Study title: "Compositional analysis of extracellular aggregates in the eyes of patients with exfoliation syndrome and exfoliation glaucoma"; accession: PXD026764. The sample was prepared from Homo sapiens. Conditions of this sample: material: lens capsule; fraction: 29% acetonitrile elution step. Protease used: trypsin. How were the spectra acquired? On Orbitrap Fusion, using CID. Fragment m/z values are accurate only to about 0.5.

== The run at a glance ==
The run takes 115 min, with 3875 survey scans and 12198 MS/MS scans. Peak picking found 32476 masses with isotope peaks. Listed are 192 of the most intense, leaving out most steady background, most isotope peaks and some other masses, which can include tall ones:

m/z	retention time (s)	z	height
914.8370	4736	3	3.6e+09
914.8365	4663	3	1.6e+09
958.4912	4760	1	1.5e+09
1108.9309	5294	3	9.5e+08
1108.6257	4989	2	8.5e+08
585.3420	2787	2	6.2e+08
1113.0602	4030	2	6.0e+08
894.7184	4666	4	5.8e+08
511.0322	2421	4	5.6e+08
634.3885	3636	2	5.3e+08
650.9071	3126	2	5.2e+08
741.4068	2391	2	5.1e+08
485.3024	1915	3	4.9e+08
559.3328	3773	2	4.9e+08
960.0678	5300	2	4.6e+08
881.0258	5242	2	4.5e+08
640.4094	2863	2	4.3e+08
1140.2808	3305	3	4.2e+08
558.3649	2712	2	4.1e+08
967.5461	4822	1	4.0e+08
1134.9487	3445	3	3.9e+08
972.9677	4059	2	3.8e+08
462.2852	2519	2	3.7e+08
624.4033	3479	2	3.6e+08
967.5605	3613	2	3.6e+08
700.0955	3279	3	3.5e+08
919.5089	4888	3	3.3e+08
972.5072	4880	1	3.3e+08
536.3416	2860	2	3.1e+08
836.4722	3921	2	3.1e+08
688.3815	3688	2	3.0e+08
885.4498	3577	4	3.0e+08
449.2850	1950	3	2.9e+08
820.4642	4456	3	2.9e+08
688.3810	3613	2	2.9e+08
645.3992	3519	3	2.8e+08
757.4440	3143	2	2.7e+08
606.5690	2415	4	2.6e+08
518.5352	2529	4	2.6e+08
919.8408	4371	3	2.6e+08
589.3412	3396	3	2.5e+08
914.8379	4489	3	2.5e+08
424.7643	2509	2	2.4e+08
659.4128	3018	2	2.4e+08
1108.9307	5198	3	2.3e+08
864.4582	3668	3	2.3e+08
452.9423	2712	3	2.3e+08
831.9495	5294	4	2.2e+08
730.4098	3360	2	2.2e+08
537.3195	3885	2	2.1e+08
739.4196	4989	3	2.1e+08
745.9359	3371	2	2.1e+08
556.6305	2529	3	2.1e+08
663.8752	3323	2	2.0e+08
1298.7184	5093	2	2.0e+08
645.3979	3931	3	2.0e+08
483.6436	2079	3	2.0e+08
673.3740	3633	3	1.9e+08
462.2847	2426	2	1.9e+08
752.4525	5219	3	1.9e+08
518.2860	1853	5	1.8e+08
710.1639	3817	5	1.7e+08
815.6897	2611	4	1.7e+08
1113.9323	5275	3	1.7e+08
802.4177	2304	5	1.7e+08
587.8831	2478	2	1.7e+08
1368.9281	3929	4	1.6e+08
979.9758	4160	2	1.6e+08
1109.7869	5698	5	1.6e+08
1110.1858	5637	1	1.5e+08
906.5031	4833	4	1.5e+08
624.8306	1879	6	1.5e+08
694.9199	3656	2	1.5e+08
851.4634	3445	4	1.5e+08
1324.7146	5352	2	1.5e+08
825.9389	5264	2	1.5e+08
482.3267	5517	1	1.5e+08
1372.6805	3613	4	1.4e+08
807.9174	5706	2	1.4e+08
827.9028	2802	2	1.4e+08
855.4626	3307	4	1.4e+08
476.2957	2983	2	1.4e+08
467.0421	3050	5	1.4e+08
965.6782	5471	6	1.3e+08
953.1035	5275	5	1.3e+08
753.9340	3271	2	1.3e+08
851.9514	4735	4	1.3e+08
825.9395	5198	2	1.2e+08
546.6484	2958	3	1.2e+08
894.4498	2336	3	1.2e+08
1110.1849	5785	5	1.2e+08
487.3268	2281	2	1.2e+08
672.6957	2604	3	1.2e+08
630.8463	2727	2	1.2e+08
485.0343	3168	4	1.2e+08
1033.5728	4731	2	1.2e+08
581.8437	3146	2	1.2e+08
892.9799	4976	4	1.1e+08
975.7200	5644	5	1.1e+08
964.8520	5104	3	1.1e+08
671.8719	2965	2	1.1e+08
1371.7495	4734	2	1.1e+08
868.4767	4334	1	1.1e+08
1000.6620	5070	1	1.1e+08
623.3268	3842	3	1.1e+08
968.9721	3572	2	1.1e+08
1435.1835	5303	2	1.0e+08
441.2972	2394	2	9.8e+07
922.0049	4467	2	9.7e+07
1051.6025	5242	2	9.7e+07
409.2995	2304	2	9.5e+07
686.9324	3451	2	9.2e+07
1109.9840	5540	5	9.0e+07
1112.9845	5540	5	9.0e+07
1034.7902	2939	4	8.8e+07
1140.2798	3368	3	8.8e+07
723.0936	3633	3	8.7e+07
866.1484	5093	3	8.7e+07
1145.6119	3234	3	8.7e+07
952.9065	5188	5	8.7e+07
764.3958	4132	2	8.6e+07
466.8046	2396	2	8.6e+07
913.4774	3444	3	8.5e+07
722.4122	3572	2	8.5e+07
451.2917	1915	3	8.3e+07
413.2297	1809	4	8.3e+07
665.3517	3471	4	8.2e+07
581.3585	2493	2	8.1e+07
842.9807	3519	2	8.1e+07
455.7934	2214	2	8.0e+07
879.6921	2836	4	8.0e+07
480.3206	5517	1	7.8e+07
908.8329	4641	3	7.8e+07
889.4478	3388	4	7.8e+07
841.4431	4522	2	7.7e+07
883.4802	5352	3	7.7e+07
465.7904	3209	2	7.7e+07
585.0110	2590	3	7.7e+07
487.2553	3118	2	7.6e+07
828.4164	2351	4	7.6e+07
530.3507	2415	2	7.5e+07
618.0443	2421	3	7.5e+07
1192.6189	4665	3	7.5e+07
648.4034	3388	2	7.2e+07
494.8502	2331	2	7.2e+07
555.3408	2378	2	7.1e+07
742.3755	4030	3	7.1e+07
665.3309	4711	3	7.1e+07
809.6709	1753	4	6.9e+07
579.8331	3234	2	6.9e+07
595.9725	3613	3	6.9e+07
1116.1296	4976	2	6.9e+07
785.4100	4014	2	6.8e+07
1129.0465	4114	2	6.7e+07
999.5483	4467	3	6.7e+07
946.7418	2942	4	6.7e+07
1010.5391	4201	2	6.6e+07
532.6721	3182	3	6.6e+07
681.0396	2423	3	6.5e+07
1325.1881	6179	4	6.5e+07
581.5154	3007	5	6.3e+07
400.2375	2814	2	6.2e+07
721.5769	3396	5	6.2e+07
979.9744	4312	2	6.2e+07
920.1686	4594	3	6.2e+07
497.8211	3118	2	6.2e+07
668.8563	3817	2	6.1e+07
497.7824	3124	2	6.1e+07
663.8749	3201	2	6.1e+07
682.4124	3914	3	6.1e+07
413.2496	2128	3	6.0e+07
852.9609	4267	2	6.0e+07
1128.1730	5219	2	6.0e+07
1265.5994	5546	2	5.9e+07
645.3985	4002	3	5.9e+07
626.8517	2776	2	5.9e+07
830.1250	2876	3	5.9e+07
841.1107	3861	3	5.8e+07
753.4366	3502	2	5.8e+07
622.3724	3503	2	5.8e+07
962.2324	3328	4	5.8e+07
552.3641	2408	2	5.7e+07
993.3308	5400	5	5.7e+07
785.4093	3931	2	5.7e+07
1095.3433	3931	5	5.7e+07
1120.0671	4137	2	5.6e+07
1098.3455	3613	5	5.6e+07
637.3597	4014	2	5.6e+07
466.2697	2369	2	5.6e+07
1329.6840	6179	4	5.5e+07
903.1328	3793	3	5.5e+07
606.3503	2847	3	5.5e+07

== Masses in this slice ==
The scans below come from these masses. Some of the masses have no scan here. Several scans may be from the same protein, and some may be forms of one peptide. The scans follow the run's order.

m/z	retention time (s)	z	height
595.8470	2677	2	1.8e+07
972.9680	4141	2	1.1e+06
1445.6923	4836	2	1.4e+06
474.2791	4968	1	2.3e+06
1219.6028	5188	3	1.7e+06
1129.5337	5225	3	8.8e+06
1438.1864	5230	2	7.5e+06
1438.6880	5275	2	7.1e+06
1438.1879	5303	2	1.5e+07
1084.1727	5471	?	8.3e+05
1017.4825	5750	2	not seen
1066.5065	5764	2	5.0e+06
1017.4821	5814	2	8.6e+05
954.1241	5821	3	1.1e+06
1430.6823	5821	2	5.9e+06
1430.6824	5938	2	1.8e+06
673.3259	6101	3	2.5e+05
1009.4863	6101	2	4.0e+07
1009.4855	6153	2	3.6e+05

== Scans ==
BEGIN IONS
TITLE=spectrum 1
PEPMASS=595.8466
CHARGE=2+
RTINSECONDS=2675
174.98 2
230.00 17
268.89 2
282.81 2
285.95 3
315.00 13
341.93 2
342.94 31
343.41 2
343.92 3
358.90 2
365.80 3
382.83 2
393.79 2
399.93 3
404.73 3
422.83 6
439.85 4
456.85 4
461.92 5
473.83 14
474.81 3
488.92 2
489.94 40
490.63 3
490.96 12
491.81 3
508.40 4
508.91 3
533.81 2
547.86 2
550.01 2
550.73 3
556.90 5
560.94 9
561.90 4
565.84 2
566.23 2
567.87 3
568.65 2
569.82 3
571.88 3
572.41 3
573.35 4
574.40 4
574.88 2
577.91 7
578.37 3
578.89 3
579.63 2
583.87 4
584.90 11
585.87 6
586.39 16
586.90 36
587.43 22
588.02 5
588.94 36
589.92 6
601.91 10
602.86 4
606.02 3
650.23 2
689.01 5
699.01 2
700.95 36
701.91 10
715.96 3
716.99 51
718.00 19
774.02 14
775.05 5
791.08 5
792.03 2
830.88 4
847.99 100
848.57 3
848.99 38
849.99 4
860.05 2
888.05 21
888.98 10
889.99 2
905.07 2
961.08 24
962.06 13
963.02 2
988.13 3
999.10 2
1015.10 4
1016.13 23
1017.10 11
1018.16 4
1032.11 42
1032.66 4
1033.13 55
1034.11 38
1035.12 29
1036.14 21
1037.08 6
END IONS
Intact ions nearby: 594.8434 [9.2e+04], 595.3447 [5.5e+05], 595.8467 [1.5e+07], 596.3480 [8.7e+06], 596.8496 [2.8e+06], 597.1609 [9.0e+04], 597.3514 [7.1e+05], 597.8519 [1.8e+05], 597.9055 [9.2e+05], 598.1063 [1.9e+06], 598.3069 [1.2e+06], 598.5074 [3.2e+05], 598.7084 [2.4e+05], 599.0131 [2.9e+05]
Best match: (+229.16)-LFVQGNQR [firm]
Annotated peaks: y(7) 847.99; b(4) 716.99; b(2) 489.94; y(6) 700.95; b(3) 588.94; precursor-H2O(2+) 586.90; b(1) 342.94; b(7) 1016.13; precursor-NH3(2+) 587.43; b(6) 888.05; b(4) M+1 718.00; b(5) 774.02; y(4) 473.83; a(1) 315.00; b(7) M+1 1017.10; y(5)-NH3 584.90; y(5) 601.91; y(6) M+1 701.91; b(6) M+1 888.98; a(3) 560.94; b(3) M+1 589.92; a(2) 461.92; a(4) 689.01; b(5) M+1 775.05; y(4)-NH3 456.85; y(5) M+1 602.86; a(7) 988.13; y(4) M+1 474.81; b(7)-NH3 999.10; b(4)-H2O 699.01

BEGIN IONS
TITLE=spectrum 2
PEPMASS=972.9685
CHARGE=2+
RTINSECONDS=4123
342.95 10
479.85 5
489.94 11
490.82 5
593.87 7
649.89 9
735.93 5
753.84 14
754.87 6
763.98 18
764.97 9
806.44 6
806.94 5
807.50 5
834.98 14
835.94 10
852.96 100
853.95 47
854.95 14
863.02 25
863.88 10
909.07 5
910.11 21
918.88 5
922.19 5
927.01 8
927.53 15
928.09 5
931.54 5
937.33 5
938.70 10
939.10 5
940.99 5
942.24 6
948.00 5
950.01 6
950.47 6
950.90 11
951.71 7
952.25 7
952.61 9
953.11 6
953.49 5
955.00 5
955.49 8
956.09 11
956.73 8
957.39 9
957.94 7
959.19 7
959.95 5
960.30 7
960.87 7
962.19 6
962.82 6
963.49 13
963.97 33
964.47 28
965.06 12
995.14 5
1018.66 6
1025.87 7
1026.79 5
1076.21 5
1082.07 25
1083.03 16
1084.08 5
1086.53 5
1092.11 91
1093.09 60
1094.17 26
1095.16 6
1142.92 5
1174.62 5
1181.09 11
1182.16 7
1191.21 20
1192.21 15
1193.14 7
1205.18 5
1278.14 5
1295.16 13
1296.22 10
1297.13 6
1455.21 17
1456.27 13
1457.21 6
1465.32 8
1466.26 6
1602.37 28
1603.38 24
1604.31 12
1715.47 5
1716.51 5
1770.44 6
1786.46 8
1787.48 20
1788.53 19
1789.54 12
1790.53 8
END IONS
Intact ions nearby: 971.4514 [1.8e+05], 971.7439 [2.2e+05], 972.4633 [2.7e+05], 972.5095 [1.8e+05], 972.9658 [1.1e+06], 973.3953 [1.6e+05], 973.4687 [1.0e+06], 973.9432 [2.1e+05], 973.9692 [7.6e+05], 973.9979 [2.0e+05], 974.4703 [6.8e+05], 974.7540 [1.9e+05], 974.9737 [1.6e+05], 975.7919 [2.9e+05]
Best match: (+229.16)-LFC(+57.02)NVNDVC(+57.02)NFASR [firm]
Annotated peaks: y(7) 852.96; b(7) 1092.11; b(7) M+1 1093.09; y(7) M+1 853.95; precursor-H2O(2+) 963.97; y(13) 1602.37; y(9) 1082.07; b(5) 863.02; y(13) M+1 1603.38; b(8) 1191.21; b(4) 763.98; y(12) 1455.21; y(9) M+1 1083.03; b(8) M+1 1192.21; y(6) 753.84; y(7)-H2O 834.98; y(12) M+1 1456.27; y(11) 1295.16; b(2) 489.94; y(10) 1181.09; b(5) M+1 863.88; b(1) 342.95; y(11) M+1 1296.22; b(3) 649.89; b(4) M+1 764.97; b(10) 1465.32; b(6)-H2O 959.19; y(10) M+1 1182.16; y(5) 593.87; y(6) M+1 754.87; b(13) 1770.44; b(10) M+1 1466.26; y(8)-H2O 950.01; y(11)-NH3 1278.14; b(2) M+1 490.82; y(4) 479.85

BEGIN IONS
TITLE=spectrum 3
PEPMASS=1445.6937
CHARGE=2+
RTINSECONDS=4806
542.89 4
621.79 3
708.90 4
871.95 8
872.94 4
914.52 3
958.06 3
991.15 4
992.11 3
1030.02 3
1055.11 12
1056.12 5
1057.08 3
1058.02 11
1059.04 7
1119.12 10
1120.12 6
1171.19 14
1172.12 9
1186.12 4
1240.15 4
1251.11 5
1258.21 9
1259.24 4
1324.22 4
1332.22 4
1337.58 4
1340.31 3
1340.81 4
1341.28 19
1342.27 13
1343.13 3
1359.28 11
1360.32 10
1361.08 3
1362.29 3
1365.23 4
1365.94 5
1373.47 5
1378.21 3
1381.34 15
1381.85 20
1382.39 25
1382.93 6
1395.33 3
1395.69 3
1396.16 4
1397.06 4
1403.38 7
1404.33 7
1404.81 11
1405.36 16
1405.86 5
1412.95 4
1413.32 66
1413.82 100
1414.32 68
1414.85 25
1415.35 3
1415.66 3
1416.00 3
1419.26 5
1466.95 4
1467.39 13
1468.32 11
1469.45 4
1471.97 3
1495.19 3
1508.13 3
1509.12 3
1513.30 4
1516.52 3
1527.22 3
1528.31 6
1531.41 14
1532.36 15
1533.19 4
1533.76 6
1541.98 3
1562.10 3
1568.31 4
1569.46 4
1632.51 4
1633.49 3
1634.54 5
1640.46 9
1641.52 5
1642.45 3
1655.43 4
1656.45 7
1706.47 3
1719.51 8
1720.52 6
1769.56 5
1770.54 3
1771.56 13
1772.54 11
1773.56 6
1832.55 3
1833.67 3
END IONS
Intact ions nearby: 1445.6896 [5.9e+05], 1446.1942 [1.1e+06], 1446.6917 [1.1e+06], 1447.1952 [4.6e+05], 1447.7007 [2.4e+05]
Best match: (+229.16)-NDYSYWLSTPALMPM(+15.99)NM(+15.99)APITGR [fair]; alternatively (+229.16)-NDYSYWLSTPALM(+15.99)PMNM(+15.99)APITGR [speculative]; alternatively (+229.16)-NDYSYWLSTPALM(+15.99)PM(+15.99)NMAPITGR [speculative]
The doubt is over which residue is modified.
Annotated peaks (best match): b(9)-H2O 1341.28; y(14) M+1 1532.36; y(14) 1531.41; b(7) 1171.19; b(13) 1771.56; b(9) 1359.28; b(13) M+1 1772.54; b(6) 1058.02; y(10) 1119.12; b(9) M+1 1360.32; b(7) M+1 1172.12; b(8) 1258.21; b(12) 1640.46; y(16) 1719.51; b(6) M+1 1059.04; y(10) M+1 1120.12; y(16) M+1 1720.52; b(12) M+1 1641.52; b(8) M+1 1259.24; y(15) 1632.51; y(15) M+1 1633.49; y(17) M+1 1833.67; y(17) 1832.55

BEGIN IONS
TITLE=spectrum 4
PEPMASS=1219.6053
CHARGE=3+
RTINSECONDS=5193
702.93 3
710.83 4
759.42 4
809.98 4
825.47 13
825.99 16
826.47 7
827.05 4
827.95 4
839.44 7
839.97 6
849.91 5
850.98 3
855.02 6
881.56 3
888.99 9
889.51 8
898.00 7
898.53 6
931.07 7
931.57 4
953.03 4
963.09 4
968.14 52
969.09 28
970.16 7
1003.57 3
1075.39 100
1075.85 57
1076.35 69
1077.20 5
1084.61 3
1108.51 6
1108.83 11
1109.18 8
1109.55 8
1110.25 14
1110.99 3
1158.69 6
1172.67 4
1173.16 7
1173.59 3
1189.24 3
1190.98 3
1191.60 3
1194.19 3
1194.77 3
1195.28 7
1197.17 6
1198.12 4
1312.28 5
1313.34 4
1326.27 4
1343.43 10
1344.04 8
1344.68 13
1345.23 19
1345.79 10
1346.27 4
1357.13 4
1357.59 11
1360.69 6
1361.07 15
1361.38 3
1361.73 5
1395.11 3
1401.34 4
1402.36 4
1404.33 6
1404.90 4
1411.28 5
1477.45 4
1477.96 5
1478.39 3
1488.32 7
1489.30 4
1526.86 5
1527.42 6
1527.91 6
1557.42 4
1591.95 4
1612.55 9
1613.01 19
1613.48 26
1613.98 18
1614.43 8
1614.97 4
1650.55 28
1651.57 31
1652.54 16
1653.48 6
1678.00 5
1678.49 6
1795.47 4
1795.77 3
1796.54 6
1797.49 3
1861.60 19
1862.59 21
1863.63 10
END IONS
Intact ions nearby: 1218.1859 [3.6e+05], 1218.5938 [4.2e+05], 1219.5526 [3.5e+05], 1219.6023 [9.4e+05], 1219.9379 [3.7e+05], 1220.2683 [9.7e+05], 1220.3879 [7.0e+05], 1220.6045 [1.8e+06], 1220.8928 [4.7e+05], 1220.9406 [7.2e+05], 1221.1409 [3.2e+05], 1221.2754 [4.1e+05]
Best match: (+229.16)-HSQTTAIPSC(+57.02)PEGTVPLYSGFSFLFVQ(+0.98)GN(+0.98)QR [fair]; alternatively (+229.16)-HSQTTAIPSC(+57.02)PEGTVPLYSGFSFLFVQ(+0.98)GNQ(+0.98)R [speculative]; alternatively (+229.16)-HSQTTAIPSC(+57.02)PEGTVPLYSGFSFLFVQGN(+0.98)Q(+0.98)R [speculative]
The doubt is over which residue is modified.
Annotated peaks (best match): b(18)-H2O(2+) 1075.85; b(7) 968.14; y(14) 1651.57; b(7) M+1 969.09; y(16) M+1 1862.59; y(24)(2+) 1345.23; y(16) 1861.60; y(14)(2+) 825.99; y(14) M+1 1652.54; y(9) 1110.25; y(13) 1488.32; b(10) 1312.28; y(8) 963.09; b(10) M+1 1313.34; y(13) M+1 1489.30; b(15) 1795.77; y(6) 702.93

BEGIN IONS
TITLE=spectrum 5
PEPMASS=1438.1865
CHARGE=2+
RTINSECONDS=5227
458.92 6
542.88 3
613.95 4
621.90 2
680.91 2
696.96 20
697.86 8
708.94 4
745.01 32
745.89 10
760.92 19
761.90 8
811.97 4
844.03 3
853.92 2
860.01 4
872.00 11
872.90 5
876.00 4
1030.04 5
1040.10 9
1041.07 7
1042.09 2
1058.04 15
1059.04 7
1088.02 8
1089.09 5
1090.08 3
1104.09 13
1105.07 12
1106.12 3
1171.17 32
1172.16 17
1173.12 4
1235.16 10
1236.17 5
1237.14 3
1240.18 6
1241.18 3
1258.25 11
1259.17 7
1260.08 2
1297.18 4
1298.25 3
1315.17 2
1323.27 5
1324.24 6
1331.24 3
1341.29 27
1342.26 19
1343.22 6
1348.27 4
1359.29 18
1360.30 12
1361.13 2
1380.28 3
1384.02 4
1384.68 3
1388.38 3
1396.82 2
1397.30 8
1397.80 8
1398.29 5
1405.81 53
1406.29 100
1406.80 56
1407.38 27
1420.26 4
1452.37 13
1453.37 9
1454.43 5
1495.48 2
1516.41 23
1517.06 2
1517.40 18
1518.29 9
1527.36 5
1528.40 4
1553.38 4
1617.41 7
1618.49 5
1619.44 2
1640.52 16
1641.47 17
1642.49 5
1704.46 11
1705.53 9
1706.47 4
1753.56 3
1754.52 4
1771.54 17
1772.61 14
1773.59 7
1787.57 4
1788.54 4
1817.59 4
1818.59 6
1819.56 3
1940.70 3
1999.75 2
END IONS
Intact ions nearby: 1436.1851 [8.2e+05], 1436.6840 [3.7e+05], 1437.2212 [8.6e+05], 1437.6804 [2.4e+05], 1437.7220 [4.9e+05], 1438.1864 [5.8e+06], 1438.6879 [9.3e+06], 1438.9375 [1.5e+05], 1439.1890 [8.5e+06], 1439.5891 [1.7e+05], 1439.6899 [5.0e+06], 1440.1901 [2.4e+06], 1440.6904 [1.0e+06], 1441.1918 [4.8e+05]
Best match: (+229.16)-NDYSYWLSTPALMPMN(+0.98)M(+15.99)APITGR [tentative]; alternatively (+229.16)-NDYSYWLSTPALMPM(+15.99)N(+0.98)MAPITGR [speculative]; alternatively (+229.16)-NDYSYWLSTPALMP(+15.99)MN(+0.98)MAPITGR [speculative]; alternatively (+229.16)-NDYSYWLSTPALMPMN(+0.98)MAP(+15.99)ITGR [speculative]
The doubt is over which residue is modified.
Annotated peaks (best match): b(7) 1171.17; b(9)-H2O 1341.29; y(14) 1516.41; y(7) 760.92; b(9) 1359.29; b(13) 1771.54; b(7) M+1 1172.16; b(12) M+1 1641.47; b(12) 1640.52; b(6) 1058.04; b(13) M+1 1772.61; y(10) 1104.09; b(9) M+1 1360.30; y(10) M+1 1105.07; b(5) 872.00; b(8) 1258.25; y(16) 1704.46; y(11) 1235.16; b(6)-H2O 1040.10; y(16) M+1 1705.53; y(7) M+1 761.90; b(6) M+1 1059.04; y(15) 1617.41; b(8) M+1 1259.17; b(8)-H2O 1240.18; b(2) 458.92; b(5) M+1 872.90; b(11) 1527.36; y(15) M+1 1618.49; y(11) M+1 1236.17; b(13)-NH3 1754.52; y(17) 1817.59; b(4) 708.94; b(11) M+1 1528.40; y(6) 613.95; y(12) 1348.27; y(8) 876.00; y(5) 542.88; b(13)-H2O 1753.56; a(5) 844.03; b(3) 621.90; a(4) 680.91; b(15) 1999.75

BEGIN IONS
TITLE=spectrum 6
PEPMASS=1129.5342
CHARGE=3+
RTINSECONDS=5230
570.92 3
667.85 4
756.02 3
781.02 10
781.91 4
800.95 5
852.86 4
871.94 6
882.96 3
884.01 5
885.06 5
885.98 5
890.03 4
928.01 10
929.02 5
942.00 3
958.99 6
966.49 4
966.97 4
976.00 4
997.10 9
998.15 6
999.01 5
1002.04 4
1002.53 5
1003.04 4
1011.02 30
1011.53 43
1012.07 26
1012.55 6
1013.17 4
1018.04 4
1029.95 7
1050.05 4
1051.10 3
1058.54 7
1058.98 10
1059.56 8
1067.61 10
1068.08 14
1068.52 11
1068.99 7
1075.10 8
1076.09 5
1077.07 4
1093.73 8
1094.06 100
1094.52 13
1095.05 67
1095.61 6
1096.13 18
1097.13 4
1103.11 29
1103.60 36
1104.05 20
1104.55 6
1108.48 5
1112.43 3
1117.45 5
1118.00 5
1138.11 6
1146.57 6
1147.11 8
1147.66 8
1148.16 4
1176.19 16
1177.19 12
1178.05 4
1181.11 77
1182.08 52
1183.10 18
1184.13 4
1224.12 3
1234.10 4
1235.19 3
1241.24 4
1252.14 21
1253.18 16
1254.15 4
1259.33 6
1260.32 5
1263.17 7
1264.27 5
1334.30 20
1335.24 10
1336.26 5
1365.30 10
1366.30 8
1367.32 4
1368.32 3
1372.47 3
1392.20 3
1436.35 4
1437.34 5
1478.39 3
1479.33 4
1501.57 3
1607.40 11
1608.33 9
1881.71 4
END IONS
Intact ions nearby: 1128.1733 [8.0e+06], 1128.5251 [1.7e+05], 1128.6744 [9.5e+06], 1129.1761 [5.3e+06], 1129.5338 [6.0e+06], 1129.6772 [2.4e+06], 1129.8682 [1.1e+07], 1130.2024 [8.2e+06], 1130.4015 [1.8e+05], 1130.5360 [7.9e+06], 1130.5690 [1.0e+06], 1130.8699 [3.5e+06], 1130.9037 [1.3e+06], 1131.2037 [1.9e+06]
Best match: (+229.16)-GFSFIM(+15.99)FTSAGSEGTGQALASPGSC(+57.02)LEEFR [firm]
Annotated peaks: y(9) 1094.06; y(10) 1181.11; y(10) M+1 1182.08; b(18)(2+) 1011.53; b(20)(2+) 1103.60; y(11) 1252.14; b(10) 1334.30; b(8) 1176.19; y(11) M+1 1253.18; b(19)(2+) 1068.08; b(8) M+1 1177.19; b(13) 1607.40; b(5) 781.02; b(10) M+1 1335.24; b(6) 928.01; y(12) 1365.30; b(19)-H2O(2+) 1058.98; b(13) M+1 1608.33; y(8) 997.10; b(7) 1075.10; y(12) M+1 1366.30; b(9) 1263.17; b(9) M+1 1264.27; b(6) M+1 929.02; b(5) M+1 781.91; y(17)(2+) 890.03; y(13) 1436.35; b(12) 1478.39

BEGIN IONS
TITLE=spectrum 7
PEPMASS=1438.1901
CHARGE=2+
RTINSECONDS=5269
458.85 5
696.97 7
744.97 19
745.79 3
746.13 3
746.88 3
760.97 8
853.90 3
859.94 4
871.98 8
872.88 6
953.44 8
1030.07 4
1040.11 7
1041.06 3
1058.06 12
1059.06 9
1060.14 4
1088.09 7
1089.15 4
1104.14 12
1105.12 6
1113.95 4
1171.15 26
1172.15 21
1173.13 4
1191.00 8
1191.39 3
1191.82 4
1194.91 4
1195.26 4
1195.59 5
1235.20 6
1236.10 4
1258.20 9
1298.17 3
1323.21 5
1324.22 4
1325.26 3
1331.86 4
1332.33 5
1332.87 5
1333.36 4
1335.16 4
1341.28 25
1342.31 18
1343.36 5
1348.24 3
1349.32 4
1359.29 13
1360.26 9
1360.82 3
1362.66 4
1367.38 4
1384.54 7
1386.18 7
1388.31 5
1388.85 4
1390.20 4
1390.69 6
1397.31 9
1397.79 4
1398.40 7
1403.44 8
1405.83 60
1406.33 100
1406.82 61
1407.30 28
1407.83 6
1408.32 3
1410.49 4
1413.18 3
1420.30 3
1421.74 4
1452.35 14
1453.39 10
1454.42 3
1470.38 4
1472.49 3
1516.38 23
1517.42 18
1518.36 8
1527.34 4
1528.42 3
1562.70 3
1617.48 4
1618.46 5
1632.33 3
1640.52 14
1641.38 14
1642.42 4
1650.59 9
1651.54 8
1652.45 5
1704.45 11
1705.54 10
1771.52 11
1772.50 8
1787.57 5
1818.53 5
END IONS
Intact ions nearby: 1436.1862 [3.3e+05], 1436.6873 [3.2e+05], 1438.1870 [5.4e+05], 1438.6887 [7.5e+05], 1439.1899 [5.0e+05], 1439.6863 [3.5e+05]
Best match: (+229.16)-NDYSYWLSTPALMPMN(+0.98)M(+15.99)APITGR [speculative]; alternatively (+229.16)-NDYSYWLSTPALM(+15.99)PMN(+0.98)MAPITGR [speculative]; alternatively (+229.16)-NDYSYWLSTPALMPM(+15.99)N(+0.98)MAPITGR [speculative]
The doubt is over which residue is modified.
Annotated peaks (best match): b(7) 1171.15; b(9)-H2O 1341.28; y(14) 1516.38; b(7) M+1 1172.15; y(14) M+1 1517.42; b(12) 1640.52; b(12) M+1 1641.38; b(9) 1359.29; b(6) 1058.06; y(10) 1104.14; y(16) 1704.45; b(13) 1771.52; y(16) M+1 1705.54; b(8) 1258.20; b(6) M+1 1059.06; b(9) M+1 1360.26; b(13) M+1 1772.50; b(5) 871.98; y(7) 760.97; b(6)-H2O 1040.11; y(10) M+1 1105.12; y(11) 1235.20; b(2) 458.85; y(15) 1617.48; a(6) 1030.07; y(11) M+1 1236.10; b(11) 1527.34; y(12) 1348.24; b(11) M+1 1528.42

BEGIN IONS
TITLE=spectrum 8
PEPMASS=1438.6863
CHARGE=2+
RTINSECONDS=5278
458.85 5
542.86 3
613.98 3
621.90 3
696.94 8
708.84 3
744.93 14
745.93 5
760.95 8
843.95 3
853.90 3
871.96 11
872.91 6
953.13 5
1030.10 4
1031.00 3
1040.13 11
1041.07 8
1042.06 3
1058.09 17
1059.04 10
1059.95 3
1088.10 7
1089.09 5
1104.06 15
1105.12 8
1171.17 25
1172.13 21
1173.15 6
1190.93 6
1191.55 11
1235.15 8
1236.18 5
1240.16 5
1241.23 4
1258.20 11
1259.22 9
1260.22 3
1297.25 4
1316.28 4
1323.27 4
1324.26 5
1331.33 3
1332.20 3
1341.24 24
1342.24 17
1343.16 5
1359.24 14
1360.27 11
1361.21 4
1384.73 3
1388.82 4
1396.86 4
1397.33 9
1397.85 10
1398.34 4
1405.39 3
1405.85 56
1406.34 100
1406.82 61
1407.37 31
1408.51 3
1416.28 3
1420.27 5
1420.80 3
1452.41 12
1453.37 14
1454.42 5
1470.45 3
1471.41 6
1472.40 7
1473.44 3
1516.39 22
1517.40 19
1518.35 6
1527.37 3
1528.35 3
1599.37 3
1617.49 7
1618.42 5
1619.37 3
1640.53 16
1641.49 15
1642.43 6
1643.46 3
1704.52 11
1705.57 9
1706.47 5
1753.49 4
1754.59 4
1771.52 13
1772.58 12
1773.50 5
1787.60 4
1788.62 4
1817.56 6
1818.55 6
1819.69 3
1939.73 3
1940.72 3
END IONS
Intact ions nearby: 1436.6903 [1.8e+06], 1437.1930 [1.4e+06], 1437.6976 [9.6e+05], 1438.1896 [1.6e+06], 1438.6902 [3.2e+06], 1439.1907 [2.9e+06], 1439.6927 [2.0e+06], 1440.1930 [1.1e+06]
Best match: (+229.16)-NDYSYWLSTPALMPM(+15.99)N(+0.98)MAPITGR with an M+1 precursor [fair]
Annotated peaks: b(7) 1171.17; b(9)-H2O 1341.24; y(14) 1516.39; b(7) M+1 1172.13; y(14) M+1 1517.40; b(6) 1058.09; b(12) 1640.53; b(12) M+1 1641.49; y(10) 1104.06; b(9) 1359.24; y(7) 744.93; b(13) 1771.52; b(13) M+1 1772.58; b(9) M+1 1360.27; b(6)-H2O 1040.13; b(8) 1258.20; y(16) 1704.52; b(5) 871.96; b(6) M+1 1059.04; y(16) M+1 1705.57; b(8) M+1 1259.22; y(11) 1235.15; y(10) M+1 1105.12; y(15) 1617.49; b(5) M+1 872.91; y(17) 1817.56; y(17) M+1 1818.55; b(2) 458.85; y(15) M+1 1618.42; b(8)-H2O 1240.16; y(7) M+1 745.93; y(11) M+1 1236.18; a(6) 1030.10; b(13)-H2O 1753.49; b(11) 1527.37; b(4) 708.84; b(11) M+1 1528.35; y(6) 613.98; b(3) 621.90; y(5) 542.86; y(15)-H2O 1599.37

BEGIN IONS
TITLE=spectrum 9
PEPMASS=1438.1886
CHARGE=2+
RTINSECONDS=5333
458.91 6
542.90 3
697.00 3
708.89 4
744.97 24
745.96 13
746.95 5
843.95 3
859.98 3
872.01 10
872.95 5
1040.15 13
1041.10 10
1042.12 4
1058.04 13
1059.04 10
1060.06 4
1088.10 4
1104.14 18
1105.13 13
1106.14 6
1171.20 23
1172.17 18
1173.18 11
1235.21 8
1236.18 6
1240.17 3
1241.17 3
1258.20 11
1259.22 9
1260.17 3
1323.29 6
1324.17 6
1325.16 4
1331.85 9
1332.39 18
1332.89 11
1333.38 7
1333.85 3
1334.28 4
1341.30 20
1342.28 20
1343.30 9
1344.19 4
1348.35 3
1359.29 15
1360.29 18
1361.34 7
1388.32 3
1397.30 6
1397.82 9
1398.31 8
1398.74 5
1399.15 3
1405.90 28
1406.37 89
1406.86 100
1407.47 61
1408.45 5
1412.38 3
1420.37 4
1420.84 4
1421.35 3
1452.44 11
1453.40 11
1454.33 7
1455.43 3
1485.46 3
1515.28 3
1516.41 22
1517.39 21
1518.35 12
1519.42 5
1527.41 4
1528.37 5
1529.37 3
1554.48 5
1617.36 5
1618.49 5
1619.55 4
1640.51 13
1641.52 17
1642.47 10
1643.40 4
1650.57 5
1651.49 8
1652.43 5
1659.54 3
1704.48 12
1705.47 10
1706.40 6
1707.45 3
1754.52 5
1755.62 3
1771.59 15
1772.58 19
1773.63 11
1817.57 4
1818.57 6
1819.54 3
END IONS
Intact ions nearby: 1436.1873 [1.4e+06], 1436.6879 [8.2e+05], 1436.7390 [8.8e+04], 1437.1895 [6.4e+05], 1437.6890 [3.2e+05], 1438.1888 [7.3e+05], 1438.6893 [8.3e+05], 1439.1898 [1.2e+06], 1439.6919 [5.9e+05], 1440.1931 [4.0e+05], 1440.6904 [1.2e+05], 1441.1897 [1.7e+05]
Best match: (+229.16)-NDYSYWLSTPALMPM(+15.99)N(+0.98)MAPITGR [tentative]; alternatively (+229.16)-NDYSYWLSTPALMP(+15.99)MN(+0.98)MAPITGR [speculative]; alternatively (+229.16)-NDYSYWLSTPALMPMN(+0.98)M(+15.99)APITGR [speculative]
The doubt is over which residue is modified.
Annotated peaks (best match): y(7) 744.97; b(7) 1171.20; y(14) 1516.41; y(14) M+1 1517.39; b(9)-NH3 1342.28; b(9)-H2O 1341.30; b(13) M+1 1772.58; b(7) M+1 1172.17; y(10) 1104.14; b(13) 1771.59; b(9) 1359.29; y(7) M+1 745.96; b(12) 1640.51; y(10) M+1 1105.13; b(6)-H2O 1040.15; b(6) 1058.04; y(16) 1704.48; b(8) 1258.20; b(6) M+1 1059.04; b(5) 872.01; y(16) M+1 1705.47; b(9)-NH3 M+1 1343.30; b(8) M+1 1259.22; y(11) 1235.21; y(11) M+1 1236.18; b(2) 458.91; b(5) M+1 872.95; b(13)-NH3 1754.52; y(17) 1817.57; b(4) 708.89; b(11) 1527.41; b(13)-NH3 M+1 1755.62; y(12) 1348.35; y(5) 542.90; y(8) 859.98

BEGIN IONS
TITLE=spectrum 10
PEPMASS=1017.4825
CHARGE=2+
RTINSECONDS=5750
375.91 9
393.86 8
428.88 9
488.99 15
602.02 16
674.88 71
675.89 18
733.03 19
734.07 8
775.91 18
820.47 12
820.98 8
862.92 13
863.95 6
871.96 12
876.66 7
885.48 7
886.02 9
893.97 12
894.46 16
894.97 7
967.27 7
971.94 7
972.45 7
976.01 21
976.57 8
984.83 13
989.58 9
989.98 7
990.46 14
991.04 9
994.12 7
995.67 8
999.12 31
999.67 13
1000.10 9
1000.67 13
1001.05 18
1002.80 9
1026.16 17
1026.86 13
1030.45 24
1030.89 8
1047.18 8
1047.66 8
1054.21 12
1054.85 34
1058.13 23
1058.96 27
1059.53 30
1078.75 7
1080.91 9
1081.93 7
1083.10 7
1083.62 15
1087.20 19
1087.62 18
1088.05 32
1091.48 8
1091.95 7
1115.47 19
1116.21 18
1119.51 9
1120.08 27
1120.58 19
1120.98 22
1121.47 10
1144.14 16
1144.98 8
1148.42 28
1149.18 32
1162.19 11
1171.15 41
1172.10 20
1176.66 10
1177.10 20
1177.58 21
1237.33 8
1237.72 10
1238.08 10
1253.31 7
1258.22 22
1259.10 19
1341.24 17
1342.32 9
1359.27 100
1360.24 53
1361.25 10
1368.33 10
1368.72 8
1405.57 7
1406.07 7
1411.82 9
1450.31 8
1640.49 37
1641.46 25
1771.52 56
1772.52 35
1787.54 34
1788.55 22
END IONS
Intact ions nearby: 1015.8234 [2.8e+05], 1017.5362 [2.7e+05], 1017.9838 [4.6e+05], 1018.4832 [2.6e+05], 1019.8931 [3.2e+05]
Best match: (+229.16)-NDYSYWLSTPALM(+15.99)PM [tentative]; alternatively (+229.16)-NDYSYWLSTPALMPM(+15.99) [tentative]; alternatively (+229.16)-NDYSYWLSTPALMP(+15.99)M [speculative]
The doubt is over which residue is modified.
Annotated peaks (best match): b(9) 1359.27; y(6) 674.88; b(9) M+1 1360.24; b(7) 1171.15; b(12) 1640.49; b(13) 1787.54; b(12) M+1 1641.46; b(6) 1058.13; b(13) M+1 1788.55; b(8) 1258.22; y(9) 976.01; b(7) M+1 1172.10; b(8) M+1 1259.10; y(6) M+1 675.89; y(7) 775.91; b(9)-H2O 1341.24; y(8) 862.92; b(5) 871.96; y(10) 1162.19; y(3) 393.86; y(8) M+1 863.95

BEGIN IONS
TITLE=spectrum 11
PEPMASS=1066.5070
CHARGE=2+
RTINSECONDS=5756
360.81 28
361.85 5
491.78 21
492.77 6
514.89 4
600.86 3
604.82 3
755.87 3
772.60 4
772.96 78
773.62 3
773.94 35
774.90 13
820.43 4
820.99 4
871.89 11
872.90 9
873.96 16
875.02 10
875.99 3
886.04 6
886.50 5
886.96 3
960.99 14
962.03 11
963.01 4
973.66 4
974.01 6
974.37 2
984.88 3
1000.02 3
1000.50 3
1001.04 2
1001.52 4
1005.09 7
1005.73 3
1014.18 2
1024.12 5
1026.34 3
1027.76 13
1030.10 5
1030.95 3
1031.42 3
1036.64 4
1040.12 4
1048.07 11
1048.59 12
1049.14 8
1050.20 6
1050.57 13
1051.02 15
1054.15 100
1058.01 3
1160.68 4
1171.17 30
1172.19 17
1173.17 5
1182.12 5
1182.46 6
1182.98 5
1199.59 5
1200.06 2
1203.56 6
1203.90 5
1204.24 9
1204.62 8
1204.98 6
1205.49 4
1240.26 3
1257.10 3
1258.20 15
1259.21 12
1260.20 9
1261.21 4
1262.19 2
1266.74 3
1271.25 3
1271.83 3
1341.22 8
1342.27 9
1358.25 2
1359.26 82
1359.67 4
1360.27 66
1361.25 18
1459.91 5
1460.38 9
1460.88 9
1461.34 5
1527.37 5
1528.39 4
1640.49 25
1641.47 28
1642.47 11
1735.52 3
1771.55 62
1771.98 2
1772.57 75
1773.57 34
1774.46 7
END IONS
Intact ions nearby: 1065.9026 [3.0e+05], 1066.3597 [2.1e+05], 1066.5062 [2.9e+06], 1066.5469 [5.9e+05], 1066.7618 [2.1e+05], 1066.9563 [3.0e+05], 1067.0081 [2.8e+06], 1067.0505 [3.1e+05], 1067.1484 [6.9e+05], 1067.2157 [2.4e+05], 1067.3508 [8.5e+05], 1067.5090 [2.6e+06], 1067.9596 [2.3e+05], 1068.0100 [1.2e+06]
Best match: unassigned

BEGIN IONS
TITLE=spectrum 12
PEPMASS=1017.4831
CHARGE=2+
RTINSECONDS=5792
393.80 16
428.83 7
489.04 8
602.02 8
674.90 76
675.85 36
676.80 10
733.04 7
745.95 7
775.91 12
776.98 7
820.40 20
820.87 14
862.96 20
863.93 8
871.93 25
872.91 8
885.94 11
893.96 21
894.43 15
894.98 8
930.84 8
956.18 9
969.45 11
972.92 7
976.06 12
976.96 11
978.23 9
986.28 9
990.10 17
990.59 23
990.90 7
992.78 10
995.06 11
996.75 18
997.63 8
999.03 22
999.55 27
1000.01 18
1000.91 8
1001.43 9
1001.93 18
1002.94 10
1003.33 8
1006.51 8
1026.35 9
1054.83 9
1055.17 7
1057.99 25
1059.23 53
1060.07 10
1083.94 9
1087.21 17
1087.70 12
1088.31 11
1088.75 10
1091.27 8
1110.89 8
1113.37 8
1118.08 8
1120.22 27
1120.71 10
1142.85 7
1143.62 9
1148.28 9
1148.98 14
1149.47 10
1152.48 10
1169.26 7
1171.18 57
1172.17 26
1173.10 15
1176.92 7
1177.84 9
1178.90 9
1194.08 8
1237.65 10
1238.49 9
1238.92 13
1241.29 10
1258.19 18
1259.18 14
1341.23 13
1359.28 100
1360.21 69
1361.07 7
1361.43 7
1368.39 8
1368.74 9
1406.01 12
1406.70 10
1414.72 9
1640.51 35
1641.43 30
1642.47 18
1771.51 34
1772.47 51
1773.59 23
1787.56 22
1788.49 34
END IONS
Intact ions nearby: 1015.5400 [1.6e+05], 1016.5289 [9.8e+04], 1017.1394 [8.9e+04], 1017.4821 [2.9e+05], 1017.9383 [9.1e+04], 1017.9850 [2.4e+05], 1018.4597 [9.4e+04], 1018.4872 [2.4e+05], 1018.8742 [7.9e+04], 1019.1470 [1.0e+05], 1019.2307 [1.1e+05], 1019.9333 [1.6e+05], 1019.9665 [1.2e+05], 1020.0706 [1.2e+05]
Best match: (+229.16)-NDYSYWLSTPALM(+15.99)PM [fair]; alternatively (+229.16)-NDYSYWLSTPALMPM(+15.99) [speculative]
The doubt is over which residue is modified.
Annotated peaks (best match): b(9) 1359.28; y(6) 674.90; b(9) M+1 1360.21; b(7) 1171.18; y(6) M+1 675.85; b(12) 1640.51; b(12) M+1 1641.43; b(7) M+1 1172.17; b(6) 1057.99; b(5) 871.93; b(13) 1787.56; y(8) 862.96; b(8) 1258.19; y(3) 393.80; b(8) M+1 1259.18; b(9)-H2O 1341.23; y(7) 775.91; y(9) 976.06; b(8)-NH3 1241.29; b(5) M+1 872.91; y(8) M+1 863.93; y(7) M+1 776.98

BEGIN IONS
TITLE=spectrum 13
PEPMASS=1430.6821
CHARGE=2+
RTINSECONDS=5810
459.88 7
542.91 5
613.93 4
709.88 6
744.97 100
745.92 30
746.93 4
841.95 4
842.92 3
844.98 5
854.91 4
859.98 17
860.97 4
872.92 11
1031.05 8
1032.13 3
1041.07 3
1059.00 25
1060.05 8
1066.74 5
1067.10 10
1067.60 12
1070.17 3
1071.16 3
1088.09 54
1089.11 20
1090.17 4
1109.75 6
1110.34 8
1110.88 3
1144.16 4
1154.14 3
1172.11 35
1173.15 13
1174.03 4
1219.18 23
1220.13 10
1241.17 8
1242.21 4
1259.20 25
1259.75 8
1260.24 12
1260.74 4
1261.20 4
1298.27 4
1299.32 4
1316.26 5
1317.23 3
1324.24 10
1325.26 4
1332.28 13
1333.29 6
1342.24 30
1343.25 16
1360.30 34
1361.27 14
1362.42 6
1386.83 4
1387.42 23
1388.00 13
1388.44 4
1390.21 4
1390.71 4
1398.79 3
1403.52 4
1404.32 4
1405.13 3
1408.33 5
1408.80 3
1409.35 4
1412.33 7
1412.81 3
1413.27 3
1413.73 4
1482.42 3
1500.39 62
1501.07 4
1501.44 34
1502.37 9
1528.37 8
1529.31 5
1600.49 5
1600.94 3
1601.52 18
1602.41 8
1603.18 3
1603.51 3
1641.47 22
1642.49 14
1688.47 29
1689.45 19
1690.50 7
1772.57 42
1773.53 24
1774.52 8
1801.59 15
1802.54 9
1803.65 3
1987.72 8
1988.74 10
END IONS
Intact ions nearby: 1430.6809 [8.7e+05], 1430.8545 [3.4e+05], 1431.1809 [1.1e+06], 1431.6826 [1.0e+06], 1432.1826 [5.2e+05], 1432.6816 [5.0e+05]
Best match: (+229.16)-N(+0.98)DYSYWLSTPALMPMN(+0.98)MAPITGR [firm]
Annotated peaks: y(7) 744.97; y(14) 1500.39; y(10) 1088.09; b(13) 1772.57; b(7) 1172.11; b(9) 1360.30; y(7) M+1 745.92; b(9)-H2O 1342.24; y(16) 1688.47; b(8) 1259.20; b(6) 1059.00; b(13) M+1 1773.53; y(11) 1219.18; b(12) 1641.47; y(10) M+1 1089.11; y(16) M+1 1689.45; y(15) 1601.52; y(8) 859.98; y(17) 1801.59; b(12) M+1 1642.49; b(9) M+1 1361.27; y(12) 1332.28; b(7) M+1 1173.15; b(5) 872.92; y(18) M+1 1988.74; y(11) M+1 1220.13; y(17) M+1 1802.54; b(11) 1528.37; y(20)-H2O(2+) 1110.34; y(15) M+1 1602.41; b(6) M+1 1060.05; y(18) 1987.72; a(6) 1031.05; b(8)-H2O 1241.17; b(2) 459.88; b(4) 709.88; y(12) M+1 1333.29; y(5) 542.91; b(11) M+1 1529.31; y(6) 613.93; y(8) M+1 860.97; a(7) 1144.16; y(10)-NH3 1071.16; b(7)-H2O 1154.14; y(10)-H2O 1070.17; b(6)-H2O 1041.07; y(14)-H2O 1482.42

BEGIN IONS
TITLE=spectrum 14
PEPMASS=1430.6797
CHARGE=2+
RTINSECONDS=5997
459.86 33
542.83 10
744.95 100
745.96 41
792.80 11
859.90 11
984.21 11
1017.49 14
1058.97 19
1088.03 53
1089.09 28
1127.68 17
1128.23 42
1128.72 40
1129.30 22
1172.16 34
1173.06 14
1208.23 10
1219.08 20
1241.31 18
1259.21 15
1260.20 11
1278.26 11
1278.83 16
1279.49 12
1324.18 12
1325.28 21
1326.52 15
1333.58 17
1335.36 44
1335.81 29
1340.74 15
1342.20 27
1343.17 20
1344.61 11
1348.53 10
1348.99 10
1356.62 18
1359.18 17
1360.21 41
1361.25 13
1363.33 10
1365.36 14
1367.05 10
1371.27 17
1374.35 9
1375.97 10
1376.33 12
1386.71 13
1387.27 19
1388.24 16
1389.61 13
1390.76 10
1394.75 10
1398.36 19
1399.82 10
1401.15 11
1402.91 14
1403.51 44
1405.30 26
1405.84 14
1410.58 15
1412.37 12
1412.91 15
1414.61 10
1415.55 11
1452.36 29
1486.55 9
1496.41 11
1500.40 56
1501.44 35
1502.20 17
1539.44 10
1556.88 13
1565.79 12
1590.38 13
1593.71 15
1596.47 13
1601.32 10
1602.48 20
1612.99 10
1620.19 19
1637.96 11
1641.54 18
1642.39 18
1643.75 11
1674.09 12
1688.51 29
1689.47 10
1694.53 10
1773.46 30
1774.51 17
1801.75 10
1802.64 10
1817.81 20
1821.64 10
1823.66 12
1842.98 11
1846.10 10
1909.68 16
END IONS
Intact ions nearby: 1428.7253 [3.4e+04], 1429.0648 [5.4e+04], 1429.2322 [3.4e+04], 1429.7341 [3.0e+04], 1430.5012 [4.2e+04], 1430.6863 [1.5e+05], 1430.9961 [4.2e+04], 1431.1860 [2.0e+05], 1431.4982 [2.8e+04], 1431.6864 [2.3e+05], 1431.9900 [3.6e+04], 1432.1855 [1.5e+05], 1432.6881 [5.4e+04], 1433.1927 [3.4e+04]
Best match: (+229.16)-N(+0.98)DYSYWLSTPALMPMN(+0.98)MAPITGR [speculative]
Annotated peaks: y(7) 744.95; y(14) 1500.40; y(10) 1088.03; y(13) 1403.51; y(7) M+1 745.96; b(9) 1360.21; y(14) M+1 1501.44; b(7) 1172.16; b(2) 459.86; y(16) 1688.51; y(10) M+1 1089.09; b(9)-H2O 1342.20; y(11) 1219.08; b(6) 1058.97; b(8)-H2O 1241.31; b(12) M+1 1642.39; b(12) 1641.54; b(8) 1259.21; b(7) M+1 1173.06; b(9) M+1 1361.25; b(8) M+1 1260.20; y(17) M+1 1802.64; y(5) 542.83; y(16) M+1 1689.47; y(15) 1601.32; y(17) 1801.75

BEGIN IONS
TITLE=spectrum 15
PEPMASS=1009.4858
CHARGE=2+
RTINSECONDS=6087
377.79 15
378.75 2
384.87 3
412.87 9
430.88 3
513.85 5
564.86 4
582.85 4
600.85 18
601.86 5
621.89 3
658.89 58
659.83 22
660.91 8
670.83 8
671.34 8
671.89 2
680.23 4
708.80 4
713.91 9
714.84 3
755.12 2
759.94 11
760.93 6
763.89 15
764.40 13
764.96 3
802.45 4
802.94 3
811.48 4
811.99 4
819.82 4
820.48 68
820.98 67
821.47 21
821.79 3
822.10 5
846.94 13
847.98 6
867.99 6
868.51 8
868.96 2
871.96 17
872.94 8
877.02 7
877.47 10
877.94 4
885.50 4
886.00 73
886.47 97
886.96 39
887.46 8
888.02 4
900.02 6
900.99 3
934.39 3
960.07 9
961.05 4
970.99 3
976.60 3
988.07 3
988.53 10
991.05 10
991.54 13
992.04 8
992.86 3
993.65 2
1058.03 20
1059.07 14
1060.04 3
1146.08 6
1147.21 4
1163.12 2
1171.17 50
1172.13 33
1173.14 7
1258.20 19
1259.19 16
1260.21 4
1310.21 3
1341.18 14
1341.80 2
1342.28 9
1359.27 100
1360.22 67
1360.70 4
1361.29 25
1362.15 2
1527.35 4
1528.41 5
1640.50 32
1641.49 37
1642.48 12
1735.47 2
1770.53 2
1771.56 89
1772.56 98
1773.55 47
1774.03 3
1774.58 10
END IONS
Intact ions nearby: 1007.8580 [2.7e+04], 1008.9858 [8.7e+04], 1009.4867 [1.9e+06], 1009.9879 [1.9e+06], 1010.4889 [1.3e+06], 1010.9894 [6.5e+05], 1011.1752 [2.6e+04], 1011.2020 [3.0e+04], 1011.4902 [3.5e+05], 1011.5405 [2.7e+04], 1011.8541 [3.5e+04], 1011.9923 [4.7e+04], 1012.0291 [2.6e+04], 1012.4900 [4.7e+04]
Best match: (+229.16)-NDYSYWLSTPALMPM [firm]
Annotated peaks: b(9) 1359.27; b(13) M+1 1772.56; b(13) 1771.56; b(9) M+1 1360.22; y(6) 658.89; b(7) 1171.17; b(12) M+1 1641.49; b(7) M+1 1172.13; b(12) 1640.50; y(6) M+1 659.83; b(6) 1058.03; b(8) 1258.20; b(5) 871.96; b(8) M+1 1259.19; y(3) 377.79; b(6) M+1 1059.07; b(9)-H2O 1341.18; y(8) 846.94; y(7) 759.94; y(9) 960.07; b(5) M+1 872.94; y(8) M+1 847.98; y(7) M+1 760.93; y(9) M+1 961.05; b(11) 1527.35; a(2) 430.88; b(3) 621.89; y(3) M+1 378.75

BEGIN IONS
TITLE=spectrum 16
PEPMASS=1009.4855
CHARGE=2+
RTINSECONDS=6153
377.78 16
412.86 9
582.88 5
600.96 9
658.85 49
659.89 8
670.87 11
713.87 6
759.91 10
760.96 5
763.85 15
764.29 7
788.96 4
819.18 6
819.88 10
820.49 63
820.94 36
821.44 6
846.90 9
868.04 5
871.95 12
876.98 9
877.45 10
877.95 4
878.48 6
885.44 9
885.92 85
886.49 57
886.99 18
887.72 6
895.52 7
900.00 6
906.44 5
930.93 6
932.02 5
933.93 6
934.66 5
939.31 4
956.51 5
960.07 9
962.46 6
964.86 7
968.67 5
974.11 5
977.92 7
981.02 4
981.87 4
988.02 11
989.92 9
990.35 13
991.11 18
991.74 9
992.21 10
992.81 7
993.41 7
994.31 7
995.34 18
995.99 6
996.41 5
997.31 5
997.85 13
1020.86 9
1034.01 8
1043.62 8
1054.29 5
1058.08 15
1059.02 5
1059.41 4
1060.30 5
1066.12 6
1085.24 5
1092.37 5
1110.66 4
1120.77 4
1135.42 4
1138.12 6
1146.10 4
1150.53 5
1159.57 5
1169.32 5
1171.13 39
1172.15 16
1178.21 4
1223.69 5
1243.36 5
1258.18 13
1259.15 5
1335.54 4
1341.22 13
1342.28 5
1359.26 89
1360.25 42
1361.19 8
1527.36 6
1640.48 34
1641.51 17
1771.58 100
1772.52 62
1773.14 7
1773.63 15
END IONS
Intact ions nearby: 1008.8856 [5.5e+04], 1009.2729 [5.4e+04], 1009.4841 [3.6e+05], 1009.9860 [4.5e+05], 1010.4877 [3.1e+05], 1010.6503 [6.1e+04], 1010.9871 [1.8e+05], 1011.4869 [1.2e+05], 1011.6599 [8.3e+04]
The same precursor as scan 15. Shared peaks include that scan's b(9), b(11), b(12), b(13), y(3), y(6), y(7) and y(9).
Best match: (+229.16)-NDYSYWLSTPALMPM [firm]
Annotated peaks: b(13) 1771.58; b(9) 1359.26; b(13) M+1 1772.52; y(6) 658.85; b(9) M+1 1360.25; b(7) 1171.13; b(12) 1640.48; b(12) M+1 1641.51; y(3) 377.78; b(7) M+1 1172.15; b(6) 1058.08; b(8) 1258.18; b(9)-H2O 1341.22; b(5) 871.95; y(7) 759.91; y(9) 960.07; y(6) M+1 659.89; b(11) 1527.36; b(8) M+1 1259.15; b(6) M+1 1059.02; y(7) M+1 760.96; y(10) 1146.10

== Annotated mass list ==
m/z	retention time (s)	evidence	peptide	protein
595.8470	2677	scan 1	(+229.16)-LFVQGNQR	COL4A3
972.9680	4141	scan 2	(+229.16)-LFC(+57.02)NVNDVC(+57.02)NFASR	COL4A3
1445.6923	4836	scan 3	(+229.16)-NDYSYWLSTPALMPM(+15.99)NM(+15.99)APITGR (site uncertain)	COL4A3
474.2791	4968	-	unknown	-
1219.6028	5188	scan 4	(+229.16)-HSQTTAIPSC(+57.02)PEGTVPLYSGFSFLFVQ(+0.98)GN(+0.98)QR (site uncertain)	COL4A3
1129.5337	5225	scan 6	(+229.16)-GFSFIM(+15.99)FTSAGSEGTGQALASPGSC(+57.02)LEEFR	COL4A3
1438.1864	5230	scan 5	(+229.16)-NDYSYWLSTPALMPMN(+0.98)M(+15.99)APITGR (site uncertain)	COL4A3
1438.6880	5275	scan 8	(+229.16)-NDYSYWLSTPALMPM(+15.99)N(+0.98)MAPITGR with an M+1 precursor (uncertain)	COL4A3, if the peptide is right
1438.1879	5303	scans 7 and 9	(+229.16)-NDYSYWLSTPALMPM(+15.99)N(+0.98)MAPITGR (site uncertain)	COL4A3
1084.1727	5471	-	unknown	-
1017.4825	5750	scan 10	(+229.16)-NDYSYWLSTPALM(+15.99)PM (site uncertain)	COL4A3
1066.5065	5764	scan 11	unknown	-
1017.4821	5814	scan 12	(+229.16)-NDYSYWLSTPALM(+15.99)PM (site uncertain)	COL4A3
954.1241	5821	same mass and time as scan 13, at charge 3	(+229.16)-N(+0.98)DYSYWLSTPALMPMN(+0.98)MAPITGR	COL4A3
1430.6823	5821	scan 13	(+229.16)-N(+0.98)DYSYWLSTPALMPMN(+0.98)MAPITGR	COL4A3
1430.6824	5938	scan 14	(+229.16)-N(+0.98)DYSYWLSTPALMPMN(+0.98)MAPITGR (only a guess)	COL4A3, if the peptide is right
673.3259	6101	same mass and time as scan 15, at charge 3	(+229.16)-NDYSYWLSTPALMPM	COL4A3
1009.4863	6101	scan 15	(+229.16)-NDYSYWLSTPALMPM	COL4A3
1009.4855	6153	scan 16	(+229.16)-NDYSYWLSTPALMPM	COL4A3

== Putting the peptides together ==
- Scans 1, 2, 3, 4, 5, 6, 9, 10, 12, 13, 15 and 16: 6 peptides of Collagen alpha-3(IV) chain (COL4A3, Q01955). These scans cover residues 1451-1481, 1503-1539 and 1580-1609 of its 1670 residues. Scans 7, 8 and 14 may belong here too.